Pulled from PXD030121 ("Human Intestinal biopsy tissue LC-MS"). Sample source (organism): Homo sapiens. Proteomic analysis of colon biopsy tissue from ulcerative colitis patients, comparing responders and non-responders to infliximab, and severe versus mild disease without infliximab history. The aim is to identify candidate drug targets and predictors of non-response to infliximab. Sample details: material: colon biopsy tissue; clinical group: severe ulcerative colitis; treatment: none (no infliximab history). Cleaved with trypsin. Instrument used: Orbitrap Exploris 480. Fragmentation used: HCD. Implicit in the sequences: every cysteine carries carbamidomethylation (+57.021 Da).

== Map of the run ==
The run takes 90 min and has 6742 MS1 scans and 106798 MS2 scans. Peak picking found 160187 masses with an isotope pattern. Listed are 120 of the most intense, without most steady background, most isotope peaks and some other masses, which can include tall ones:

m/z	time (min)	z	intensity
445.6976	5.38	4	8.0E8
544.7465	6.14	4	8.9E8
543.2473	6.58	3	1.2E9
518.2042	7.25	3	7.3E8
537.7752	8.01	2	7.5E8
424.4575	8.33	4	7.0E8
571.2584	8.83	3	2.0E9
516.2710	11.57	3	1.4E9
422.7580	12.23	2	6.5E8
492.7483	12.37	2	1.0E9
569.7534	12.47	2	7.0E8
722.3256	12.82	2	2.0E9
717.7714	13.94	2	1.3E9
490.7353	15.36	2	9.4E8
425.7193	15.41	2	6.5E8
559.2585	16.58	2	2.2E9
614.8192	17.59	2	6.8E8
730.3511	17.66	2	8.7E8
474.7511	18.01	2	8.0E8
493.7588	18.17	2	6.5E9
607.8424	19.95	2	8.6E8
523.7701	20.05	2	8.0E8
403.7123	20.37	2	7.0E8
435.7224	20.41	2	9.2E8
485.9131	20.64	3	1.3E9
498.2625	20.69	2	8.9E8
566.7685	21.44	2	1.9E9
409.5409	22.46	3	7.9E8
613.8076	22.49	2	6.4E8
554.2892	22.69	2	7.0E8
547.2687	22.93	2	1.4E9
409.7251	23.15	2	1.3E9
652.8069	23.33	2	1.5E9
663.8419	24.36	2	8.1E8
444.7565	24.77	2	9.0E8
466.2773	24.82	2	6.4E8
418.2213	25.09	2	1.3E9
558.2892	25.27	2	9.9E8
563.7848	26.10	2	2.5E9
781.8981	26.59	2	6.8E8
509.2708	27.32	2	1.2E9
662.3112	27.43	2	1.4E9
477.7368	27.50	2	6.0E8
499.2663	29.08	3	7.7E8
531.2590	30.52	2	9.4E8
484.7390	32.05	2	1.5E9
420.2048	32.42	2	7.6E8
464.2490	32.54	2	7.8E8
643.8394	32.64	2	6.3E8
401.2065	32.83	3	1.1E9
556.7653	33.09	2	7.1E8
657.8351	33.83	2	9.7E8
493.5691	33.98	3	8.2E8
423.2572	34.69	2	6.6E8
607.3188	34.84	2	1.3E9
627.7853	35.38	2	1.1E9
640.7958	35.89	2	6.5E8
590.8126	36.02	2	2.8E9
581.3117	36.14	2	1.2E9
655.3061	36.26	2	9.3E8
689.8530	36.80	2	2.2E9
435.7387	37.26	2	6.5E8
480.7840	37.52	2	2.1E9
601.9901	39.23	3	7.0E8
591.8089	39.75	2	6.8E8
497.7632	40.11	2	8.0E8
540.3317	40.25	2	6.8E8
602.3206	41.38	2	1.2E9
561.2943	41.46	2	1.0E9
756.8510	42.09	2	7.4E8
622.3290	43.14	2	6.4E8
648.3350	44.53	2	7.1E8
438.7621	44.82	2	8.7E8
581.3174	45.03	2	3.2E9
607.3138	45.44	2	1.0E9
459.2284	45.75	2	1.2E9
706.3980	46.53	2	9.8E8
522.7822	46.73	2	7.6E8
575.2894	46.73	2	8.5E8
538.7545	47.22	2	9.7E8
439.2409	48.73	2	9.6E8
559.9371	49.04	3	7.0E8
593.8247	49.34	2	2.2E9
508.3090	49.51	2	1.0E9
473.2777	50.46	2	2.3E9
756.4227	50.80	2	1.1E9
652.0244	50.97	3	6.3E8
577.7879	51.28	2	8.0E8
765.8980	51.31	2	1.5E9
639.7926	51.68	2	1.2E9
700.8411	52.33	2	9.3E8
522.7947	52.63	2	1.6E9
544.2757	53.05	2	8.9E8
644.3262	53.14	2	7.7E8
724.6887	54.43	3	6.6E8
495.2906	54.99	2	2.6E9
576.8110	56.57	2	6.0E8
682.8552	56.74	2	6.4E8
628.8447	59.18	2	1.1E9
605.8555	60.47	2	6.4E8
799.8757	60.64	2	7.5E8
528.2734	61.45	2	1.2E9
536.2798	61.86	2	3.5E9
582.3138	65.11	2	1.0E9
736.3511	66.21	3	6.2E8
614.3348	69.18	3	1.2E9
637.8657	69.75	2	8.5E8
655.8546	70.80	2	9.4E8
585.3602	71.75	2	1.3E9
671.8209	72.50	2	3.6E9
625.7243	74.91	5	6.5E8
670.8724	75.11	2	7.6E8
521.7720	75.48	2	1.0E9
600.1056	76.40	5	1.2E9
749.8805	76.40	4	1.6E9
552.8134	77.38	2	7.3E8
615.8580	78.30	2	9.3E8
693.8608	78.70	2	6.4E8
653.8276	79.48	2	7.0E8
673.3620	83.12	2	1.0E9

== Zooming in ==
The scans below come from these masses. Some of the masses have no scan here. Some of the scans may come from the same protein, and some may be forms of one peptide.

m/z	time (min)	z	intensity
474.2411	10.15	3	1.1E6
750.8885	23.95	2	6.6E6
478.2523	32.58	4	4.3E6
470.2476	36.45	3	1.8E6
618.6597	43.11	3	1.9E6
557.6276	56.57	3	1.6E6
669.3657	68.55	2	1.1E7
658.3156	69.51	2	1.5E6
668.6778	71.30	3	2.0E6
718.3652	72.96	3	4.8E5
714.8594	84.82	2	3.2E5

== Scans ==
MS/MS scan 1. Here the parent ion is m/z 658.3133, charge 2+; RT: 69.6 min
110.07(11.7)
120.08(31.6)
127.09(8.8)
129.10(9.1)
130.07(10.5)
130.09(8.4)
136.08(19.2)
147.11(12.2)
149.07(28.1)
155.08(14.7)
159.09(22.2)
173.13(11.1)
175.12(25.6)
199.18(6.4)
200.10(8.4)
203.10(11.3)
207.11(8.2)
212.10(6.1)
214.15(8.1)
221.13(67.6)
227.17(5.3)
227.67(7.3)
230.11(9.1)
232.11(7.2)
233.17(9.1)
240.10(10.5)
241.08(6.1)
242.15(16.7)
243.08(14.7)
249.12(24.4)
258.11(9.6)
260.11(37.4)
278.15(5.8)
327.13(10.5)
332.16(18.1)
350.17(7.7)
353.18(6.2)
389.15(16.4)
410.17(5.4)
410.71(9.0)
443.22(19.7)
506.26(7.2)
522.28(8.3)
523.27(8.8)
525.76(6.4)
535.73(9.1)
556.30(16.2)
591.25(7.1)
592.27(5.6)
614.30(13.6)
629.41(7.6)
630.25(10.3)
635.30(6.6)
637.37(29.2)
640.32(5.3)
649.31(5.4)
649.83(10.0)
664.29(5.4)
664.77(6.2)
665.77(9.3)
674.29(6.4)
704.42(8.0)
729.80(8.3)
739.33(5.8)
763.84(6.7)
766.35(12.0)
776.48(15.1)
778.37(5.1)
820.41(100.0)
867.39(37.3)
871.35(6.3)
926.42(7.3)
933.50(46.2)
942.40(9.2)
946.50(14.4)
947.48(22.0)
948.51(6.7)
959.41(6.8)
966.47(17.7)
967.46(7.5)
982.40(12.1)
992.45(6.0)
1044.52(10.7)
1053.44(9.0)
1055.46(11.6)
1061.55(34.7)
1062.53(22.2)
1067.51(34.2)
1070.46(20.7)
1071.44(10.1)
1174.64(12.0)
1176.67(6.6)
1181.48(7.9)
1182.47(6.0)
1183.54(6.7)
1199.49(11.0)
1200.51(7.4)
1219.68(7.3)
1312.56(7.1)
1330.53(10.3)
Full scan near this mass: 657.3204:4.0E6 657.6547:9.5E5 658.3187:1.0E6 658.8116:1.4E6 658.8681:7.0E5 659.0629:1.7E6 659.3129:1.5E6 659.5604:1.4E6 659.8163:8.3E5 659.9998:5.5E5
Peaks accounted for: y1 +K at 147.11; y2 +M at 278.15; y4 +DL at 506.26; y5 +E at 635.30; y6 +M at 766.35; y7 +T at 867.39; y8 +V at 966.47; y9 +T at 1067.51; b2 +TF at 249.12; b3 +T at 350.17; y1-H2O at 129.10; y1-NH3 at 130.09; y9-NH3^2+ at 525.76; b3-H2O at 332.16; a2 at 221.13; parent-H2O^2+ at 649.31; imm. F at 120.08
Interpretation: TFTVTMEDLMK [0.99]
From: CMRF35-like molecule 1 (CD300LF, Q8TDQ1)

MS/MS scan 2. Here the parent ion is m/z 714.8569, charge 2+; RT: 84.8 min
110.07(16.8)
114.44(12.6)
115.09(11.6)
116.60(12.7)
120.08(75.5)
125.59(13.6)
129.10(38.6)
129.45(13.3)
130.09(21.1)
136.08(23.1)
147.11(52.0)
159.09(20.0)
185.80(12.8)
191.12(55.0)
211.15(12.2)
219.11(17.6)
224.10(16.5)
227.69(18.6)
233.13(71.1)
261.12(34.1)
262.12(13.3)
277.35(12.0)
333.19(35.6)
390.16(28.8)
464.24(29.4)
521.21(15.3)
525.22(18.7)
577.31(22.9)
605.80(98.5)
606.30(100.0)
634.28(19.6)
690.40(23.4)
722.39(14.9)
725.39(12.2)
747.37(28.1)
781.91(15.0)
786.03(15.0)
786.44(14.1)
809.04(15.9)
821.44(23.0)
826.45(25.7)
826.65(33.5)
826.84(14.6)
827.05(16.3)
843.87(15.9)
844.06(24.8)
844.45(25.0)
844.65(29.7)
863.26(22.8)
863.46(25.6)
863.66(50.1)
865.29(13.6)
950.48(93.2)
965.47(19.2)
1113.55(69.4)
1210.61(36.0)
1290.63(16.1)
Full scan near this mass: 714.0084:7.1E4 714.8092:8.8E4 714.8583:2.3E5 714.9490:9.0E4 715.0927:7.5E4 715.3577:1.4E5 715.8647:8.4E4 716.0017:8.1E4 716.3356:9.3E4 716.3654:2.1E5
Peaks accounted for: y1 +K at 147.11; y2 +W at 333.19; y3 +M at 464.24; y4 +L at 577.31; y5 +L at 690.40; y6 +M at 821.44; y7 +E at 950.48; y8 +Y at 1113.55; y9 +P at 1210.61; y9^2+ at 605.80; b2 +FA at 219.11; b8 at 965.47; y1-H2O at 129.10; y1-NH3 at 130.09; a2 at 191.12; int(PY-CO) at 233.13; int(PY) at 261.12; int(PYE) at 390.16; int(PYEM) at 521.21; imm. F at 120.08; imm. Y at 136.08; imm. W at 159.09; y9^2+ M+1 at 606.30
Interpretation: FAPYEMLLMWK [0.99]
From: Acetylgalactosaminyl-O-glycosyl-glycoprotein beta-1,3-N-acetylglucosaminyltransferase (B3GNT6, Q6ZMB0)

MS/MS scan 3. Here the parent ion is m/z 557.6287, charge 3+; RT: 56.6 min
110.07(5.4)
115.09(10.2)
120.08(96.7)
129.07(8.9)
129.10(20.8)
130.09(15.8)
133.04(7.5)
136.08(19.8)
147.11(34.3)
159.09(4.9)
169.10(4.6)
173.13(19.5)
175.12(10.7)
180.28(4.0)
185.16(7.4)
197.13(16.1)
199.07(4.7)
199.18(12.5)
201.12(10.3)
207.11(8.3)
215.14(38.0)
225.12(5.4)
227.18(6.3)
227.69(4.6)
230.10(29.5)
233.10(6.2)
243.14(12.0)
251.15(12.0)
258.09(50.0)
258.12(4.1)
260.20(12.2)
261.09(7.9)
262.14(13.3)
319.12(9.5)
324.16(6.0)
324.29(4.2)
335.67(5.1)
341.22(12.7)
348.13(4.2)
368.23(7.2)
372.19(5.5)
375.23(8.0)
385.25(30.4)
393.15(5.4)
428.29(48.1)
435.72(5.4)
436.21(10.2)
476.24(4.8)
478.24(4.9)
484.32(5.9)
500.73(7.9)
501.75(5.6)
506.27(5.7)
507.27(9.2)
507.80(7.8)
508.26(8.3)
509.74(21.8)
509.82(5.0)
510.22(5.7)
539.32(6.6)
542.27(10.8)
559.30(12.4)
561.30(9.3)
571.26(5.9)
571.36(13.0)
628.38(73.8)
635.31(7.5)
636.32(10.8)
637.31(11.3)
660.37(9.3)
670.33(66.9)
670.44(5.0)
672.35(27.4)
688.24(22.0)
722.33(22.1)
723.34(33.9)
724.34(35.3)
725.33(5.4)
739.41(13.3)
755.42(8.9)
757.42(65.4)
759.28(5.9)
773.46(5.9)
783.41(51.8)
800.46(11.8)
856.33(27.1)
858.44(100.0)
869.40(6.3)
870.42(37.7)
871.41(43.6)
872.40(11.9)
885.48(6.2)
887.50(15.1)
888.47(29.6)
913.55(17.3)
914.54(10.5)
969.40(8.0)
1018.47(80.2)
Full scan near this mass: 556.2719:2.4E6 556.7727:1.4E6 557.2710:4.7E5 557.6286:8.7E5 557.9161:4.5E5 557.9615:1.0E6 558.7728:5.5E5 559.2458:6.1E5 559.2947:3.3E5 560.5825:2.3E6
Peaks accounted for: y1 +R at 175.12; y3 +PI at 385.25; y4 +V at 484.32; y5 +S at 571.36; y6 +G at 628.38; y7 +E at 757.42; y8 +M at 888.47; b2 +HL at 251.15; b5 +FSG at 542.27; b6 +Q at 670.33; b6^2+ at 335.67; b7 +L at 783.41; y3-NH3 at 368.23; y7-H2O at 739.41; a7 at 755.42; imm. H at 110.07; imm. F at 120.08
Interpretation: HLFSGQLMEGSVPIR [0.99]
From: Acetylgalactosaminyl-O-glycosyl-glycoprotein beta-1,3-N-acetylglucosaminyltransferase (B3GNT6, Q6ZMB0)
Probable second peptide in the scan: LINLVGESLR, charge 2, m/z 557.33; its peaks: b2 at 227.18; b3 at 341.22; y5 at 561.30; y6 at 660.37; y8 at 887.50

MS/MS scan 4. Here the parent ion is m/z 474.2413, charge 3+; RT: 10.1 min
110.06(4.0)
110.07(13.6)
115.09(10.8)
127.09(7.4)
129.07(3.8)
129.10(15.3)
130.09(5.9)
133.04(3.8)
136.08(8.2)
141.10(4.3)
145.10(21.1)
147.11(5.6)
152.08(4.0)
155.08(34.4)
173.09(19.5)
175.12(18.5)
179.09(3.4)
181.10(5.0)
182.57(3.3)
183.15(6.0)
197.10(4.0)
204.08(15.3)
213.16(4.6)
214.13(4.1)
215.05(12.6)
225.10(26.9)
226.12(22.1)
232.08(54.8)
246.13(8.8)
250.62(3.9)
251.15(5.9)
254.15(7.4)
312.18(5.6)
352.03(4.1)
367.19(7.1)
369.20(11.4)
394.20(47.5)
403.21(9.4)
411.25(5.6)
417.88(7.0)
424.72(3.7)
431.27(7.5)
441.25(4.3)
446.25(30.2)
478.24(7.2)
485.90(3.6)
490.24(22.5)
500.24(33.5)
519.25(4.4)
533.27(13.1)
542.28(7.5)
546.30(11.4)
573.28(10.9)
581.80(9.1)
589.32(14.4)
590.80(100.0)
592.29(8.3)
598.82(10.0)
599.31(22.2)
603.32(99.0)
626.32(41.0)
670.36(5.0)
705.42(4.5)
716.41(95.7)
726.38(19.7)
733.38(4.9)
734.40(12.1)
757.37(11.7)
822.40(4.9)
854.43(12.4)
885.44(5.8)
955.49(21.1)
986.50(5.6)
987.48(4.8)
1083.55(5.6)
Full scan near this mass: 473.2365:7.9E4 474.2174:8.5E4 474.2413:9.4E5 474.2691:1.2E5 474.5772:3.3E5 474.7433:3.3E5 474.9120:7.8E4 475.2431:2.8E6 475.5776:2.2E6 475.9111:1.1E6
Peaks accounted for: y1 +R at 175.12; y2 +H at 312.18; y3 +G at 369.20; y4 +M at 500.24; y4^2+ at 250.62; y5 +V at 599.31; y6 +A at 670.36; y7 +S at 757.37; y8 +Q at 885.44; y9 +T at 986.50; y11^2+ +PL at 598.82; b2 +SH at 225.10; b8 at 822.40; b7-H2O^2+ at 367.19; a2 at 197.10; imm. H at 110.07
Interpretation: SHPLTQSAVMGHR [0.99]
From: Cytochrome b-245 chaperone 1 (CYBC1, Q9BQA9)

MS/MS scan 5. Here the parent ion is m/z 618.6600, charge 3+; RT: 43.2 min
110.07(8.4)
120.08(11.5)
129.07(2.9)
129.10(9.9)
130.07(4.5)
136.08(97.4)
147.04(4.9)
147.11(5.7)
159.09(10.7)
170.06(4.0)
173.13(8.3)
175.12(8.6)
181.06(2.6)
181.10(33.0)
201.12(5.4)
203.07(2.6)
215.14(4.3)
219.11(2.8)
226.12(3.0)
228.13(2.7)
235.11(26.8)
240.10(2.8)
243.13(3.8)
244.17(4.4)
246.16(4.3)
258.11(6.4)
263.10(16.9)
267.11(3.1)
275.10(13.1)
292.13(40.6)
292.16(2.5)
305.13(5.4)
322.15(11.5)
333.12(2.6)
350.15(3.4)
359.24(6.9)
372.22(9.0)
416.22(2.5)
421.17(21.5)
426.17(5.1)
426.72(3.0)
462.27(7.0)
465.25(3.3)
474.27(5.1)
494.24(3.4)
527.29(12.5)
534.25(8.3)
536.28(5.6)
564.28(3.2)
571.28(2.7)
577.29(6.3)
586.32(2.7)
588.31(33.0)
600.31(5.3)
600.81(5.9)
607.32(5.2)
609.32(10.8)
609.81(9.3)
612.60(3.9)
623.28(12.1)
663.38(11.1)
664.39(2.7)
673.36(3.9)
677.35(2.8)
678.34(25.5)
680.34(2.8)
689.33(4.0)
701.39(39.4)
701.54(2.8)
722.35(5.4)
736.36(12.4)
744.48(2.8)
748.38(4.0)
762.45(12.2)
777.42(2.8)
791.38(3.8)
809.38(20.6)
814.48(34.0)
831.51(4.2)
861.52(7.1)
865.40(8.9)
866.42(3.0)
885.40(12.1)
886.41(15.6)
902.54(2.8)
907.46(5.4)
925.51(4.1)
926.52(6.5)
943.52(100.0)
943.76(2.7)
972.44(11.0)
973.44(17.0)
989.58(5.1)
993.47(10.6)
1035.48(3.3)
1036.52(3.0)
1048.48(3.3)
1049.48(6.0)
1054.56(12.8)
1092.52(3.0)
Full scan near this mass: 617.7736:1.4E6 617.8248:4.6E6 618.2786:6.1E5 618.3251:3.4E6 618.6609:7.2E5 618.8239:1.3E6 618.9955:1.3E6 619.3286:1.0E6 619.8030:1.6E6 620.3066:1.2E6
Peaks accounted for: y1 +K at 147.11; y3 +PQ at 372.22; y5 +YK at 663.38; y6 +V at 762.45; y7 +V at 861.52; y8 +Q at 989.58; b4 at 494.24; b5 +E at 623.28; b6 +L at 736.36; b7 +E at 865.40; b8 +Q at 993.47; b9 +V at 1092.52; y1-H2O at 129.10; imm. H at 110.07; imm. Y at 136.08
Interpretation: HNLEELEQVVYKPQK [0.99]
From: Antiviral innate immune response receptor RIG-I (RIGI, O95786)
Probable second peptide in the scan: DFYMTDSISR, charge 2, m/z 617.77; its peaks: y1 at 175.12; b2 at 263.10; b3 at 426.17; y4 at 462.27; y5 at 577.29; y6 at 678.34; y7 at 809.38; y8 at 972.44

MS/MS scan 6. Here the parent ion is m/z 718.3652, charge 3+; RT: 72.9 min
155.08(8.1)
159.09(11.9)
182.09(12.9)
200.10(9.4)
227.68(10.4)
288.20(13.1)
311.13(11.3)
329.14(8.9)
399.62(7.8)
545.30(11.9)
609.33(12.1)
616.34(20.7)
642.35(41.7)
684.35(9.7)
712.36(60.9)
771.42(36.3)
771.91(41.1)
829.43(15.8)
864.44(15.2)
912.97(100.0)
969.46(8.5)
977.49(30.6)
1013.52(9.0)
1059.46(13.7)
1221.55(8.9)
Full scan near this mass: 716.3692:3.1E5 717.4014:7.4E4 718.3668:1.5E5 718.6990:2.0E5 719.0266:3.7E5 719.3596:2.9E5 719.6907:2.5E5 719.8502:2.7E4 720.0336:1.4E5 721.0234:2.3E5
Peaks accounted for: y2 +LR at 288.20; y4 +QE at 545.30; y5 +A at 616.34; y12^2+ at 771.42; y14^2+ +AD at 864.44; y15^2+ +P at 912.97; y16^2+ +E at 977.49; b2 +QA at 200.10; b3 +E at 329.14; b2-H2O at 182.09; b3-H2O at 311.13; b11-NH3 at 1221.55; parent-H2O^3+ at 712.36; imm. W at 159.09; y12^2+ M+1 at 771.91
Interpretation: QAEPADMRPEIWIAQELR [0.90]
From: Bcl-2-like protein 11 (BCL2L11, O43521)

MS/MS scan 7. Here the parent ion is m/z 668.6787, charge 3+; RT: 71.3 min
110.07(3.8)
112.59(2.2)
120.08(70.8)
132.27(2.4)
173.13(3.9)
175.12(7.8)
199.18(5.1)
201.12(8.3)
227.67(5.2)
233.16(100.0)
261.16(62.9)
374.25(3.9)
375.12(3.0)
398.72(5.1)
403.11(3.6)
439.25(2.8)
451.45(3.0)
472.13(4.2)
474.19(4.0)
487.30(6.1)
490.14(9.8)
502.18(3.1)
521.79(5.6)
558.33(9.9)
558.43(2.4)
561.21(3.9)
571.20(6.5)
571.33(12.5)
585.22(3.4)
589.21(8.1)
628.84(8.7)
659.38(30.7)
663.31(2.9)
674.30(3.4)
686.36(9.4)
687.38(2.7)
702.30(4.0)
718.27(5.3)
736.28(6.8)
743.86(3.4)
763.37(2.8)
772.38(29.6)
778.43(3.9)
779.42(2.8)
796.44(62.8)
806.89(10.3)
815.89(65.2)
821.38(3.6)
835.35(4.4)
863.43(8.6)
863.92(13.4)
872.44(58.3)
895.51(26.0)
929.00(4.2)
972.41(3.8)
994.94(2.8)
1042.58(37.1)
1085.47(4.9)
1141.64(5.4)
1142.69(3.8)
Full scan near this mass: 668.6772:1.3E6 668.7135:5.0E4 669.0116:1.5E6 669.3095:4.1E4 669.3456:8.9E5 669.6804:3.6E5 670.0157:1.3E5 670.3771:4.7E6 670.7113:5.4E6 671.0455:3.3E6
Peaks accounted for: y1 +R at 175.12; y4 +NVV at 487.30; y5 +A at 558.33; y6 +T at 659.38; y7 +H at 796.44; y7^2+ at 398.72; y8 +V at 895.51; y9 +F at 1042.58; y9^2+ at 521.79; y10 +V at 1141.64; y10^2+ at 571.33; y11^2+ +D at 628.84; y12^2+ +D at 686.36; y13^2+ +D at 743.86; y14^2+ +G at 772.38; y15^2+ +S at 815.89; y16^2+ +L at 872.44; b2 +FL at 261.16; b3 +L at 374.25; y7-H2O at 778.43; y7-NH3 at 779.42; y8-H2O^2+ at 439.25; y14-H2O^2+ at 763.37; y15-H2O^2+ at 806.89; y16-H2O^2+ at 863.43; y16-NH3^2+ at 863.92; a2 at 233.16; int(LS-CO) at 173.13; int(LS) at 201.12; int(GDDD) at 403.11; imm. H at 110.07; imm. F at 120.08
Interpretation: FLLSGDDDVFVHTANVVR [0.99]
From: Acetylgalactosaminyl-O-glycosyl-glycoprotein beta-1,3-N-acetylglucosaminyltransferase (B3GNT6, Q6ZMB0)

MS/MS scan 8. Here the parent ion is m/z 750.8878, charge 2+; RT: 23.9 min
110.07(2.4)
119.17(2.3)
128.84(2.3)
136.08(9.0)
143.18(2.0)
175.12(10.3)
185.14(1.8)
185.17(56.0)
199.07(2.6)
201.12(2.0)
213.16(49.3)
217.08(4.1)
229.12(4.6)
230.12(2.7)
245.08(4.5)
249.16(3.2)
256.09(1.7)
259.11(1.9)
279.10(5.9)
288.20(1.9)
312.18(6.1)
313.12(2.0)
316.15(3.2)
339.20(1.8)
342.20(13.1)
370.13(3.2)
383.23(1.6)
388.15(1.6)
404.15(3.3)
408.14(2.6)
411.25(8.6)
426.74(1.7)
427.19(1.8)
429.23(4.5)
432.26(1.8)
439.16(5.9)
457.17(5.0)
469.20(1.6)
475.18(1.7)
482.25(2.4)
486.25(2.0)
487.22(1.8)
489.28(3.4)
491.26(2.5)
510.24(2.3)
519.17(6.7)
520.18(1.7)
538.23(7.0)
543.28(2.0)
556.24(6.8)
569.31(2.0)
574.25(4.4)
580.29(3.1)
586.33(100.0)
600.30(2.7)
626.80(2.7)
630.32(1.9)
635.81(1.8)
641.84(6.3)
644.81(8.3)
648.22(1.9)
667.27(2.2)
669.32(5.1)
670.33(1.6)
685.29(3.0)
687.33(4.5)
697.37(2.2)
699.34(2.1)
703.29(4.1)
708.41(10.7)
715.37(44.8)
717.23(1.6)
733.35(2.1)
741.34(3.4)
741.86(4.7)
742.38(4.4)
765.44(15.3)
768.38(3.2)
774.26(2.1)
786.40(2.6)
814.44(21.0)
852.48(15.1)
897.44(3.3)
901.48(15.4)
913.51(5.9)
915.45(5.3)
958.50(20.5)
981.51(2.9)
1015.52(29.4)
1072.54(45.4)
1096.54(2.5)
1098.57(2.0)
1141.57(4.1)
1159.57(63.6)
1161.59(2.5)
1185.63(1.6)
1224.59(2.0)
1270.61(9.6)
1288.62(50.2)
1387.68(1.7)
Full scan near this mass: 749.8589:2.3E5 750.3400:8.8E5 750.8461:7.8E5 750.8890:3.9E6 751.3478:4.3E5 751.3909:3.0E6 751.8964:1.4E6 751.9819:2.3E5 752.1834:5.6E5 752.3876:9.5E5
Peaks accounted for: nothing assigned
Interpretation: unknown

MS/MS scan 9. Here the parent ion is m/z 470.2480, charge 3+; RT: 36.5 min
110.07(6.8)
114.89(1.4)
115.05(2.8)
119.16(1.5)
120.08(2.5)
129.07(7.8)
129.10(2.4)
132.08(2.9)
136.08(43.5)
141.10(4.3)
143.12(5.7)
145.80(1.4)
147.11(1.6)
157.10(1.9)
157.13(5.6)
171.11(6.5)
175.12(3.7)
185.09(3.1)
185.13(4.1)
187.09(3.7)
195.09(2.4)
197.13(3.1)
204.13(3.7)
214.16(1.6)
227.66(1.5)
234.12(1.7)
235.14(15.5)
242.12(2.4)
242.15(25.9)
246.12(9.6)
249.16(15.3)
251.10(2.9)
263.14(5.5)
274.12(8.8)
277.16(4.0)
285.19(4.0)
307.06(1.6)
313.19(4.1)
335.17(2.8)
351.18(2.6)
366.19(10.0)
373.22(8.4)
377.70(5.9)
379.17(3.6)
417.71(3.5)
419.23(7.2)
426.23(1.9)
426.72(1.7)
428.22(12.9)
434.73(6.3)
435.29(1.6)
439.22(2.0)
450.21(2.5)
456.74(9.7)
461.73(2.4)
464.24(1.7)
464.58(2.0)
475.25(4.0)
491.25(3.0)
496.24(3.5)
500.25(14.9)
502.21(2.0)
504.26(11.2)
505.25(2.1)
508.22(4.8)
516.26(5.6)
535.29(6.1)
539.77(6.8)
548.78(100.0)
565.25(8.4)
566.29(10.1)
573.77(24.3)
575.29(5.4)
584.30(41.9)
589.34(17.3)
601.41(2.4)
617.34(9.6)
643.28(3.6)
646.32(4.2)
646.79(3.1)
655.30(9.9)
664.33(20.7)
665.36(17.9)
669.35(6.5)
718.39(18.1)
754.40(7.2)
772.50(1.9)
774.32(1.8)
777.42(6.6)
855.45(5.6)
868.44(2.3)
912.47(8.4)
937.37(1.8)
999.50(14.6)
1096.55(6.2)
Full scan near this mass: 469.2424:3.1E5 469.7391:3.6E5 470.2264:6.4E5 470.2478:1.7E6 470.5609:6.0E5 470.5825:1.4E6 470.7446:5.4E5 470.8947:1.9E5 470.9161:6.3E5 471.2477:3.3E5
Peaks accounted for: y2 +PF at 263.14; y5 +GIR at 589.34; y6 +E at 718.39; y7 +H at 855.45; y7^2+ at 428.22; y8 +G at 912.47; y8^2+ at 456.74; y9 +S at 999.50; y9^2+ at 500.25; y10 +P at 1096.55; y10^2+ at 548.78; y11^2+ +A at 584.30; y13^2+ +GL at 669.35; b2 +AG at 129.07; b3 +L at 242.15; b4 +A at 313.19; y9-H2O^2+ at 491.25; y10-H2O^2+ at 539.77; y11-H2O^2+ at 575.29; a3 at 214.16; a4 at 285.19; parent-H2O^3+ at 464.24; parent-NH3^3+ at 464.58; int(GL-CO) at 143.12; int(PS-CO) at 157.10; int(LA-CO) at 157.13; int(GL) at 171.11; int(PS) at 185.09; int(LA) at 185.13; int(GH) at 195.09; int(PSGH) at 379.17; imm. H at 110.07; imm. F at 120.08
Interpretation: AGLAPSGHEGIRPF [0.99]
From: Acetylgalactosaminyl-O-glycosyl-glycoprotein beta-1,3-N-acetylglucosaminyltransferase (B3GNT6, Q6ZMB0)

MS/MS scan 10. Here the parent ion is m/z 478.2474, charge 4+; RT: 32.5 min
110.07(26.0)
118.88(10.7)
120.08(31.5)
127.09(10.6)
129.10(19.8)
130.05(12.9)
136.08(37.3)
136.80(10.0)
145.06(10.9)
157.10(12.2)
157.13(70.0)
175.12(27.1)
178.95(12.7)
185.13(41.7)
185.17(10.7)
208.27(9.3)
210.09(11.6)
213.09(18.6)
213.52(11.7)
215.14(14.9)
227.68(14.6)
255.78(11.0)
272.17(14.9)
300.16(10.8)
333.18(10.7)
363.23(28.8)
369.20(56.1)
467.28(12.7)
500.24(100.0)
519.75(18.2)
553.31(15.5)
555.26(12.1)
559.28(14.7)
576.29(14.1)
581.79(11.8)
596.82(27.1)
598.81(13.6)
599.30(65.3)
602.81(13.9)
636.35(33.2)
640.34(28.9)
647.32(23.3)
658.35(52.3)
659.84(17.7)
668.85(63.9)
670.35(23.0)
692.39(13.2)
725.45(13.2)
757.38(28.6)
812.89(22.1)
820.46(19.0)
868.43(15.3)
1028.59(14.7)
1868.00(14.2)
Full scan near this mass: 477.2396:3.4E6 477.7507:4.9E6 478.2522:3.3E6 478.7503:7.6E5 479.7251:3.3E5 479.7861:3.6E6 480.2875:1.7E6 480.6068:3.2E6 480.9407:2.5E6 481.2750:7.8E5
Relative to scan 4, the neutral mass is about 489.26 Da heavier. Shared peaks include that scan's y1, y3, y4, y5, y6, y7 and y11^2+.
Peaks accounted for: y1 +R at 175.12; y3 +GH at 369.20; y4 +M at 500.24; y5 +V at 599.30; y5^2+ at 300.16; y6 +A at 670.35; y7 +S at 757.38; y11^2+ at 598.81; y15^2+ at 812.89; b2 +LA at 185.13; b17^2+ at 868.43; y12-H2O^2+ at 658.35; b6-H2O at 559.28; b13-H2O^2+ at 647.32; a2 at 157.13; int(LT) at 215.14; imm. H at 110.07; imm. F at 120.08
Interpretation: LATGFSHPLTQSAVMGHR [0.99]
From: Cytochrome b-245 chaperone 1 (CYBC1, Q9BQA9)

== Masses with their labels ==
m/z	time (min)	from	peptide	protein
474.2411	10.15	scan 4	SHPLTQSAVMGHR	CYBC1
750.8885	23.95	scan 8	unknown	-
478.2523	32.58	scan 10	LATGFSHPLTQSAVMGHR	CYBC1
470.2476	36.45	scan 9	AGLAPSGHEGIRPF	B3GNT6
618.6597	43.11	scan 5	HNLEELEQVVYKPQK	RIGI
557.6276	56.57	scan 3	HLFSGQLMEGSVPIR	B3GNT6
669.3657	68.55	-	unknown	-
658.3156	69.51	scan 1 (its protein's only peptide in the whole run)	TFTVTMEDLMK	CD300LF (rests on one peptide)
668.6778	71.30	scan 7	FLLSGDDDVFVHTANVVR	B3GNT6
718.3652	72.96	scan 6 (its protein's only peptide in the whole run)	QAEPADMRPEIWIAQELR	BCL2L11 (rests on one peptide)
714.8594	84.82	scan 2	FAPYEMLLMWK	B3GNT6

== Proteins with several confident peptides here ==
- Scans 2, 3, 7 and 9: 4 peptides of Acetylgalactosaminyl-O-glycosyl-glycoprotein beta-1,3-N-acetylglucosaminyltransferase (B3GNT6, Q6ZMB0). These scans cover residues 217-234, 244-258, 319-332 and 358-368 of its 384 residues.
- Scans 4 and 10: 2 peptides of Cytochrome b-245 chaperone 1 (CYBC1, Q9BQA9). These scans cover residues 130-147 of its 187 residues.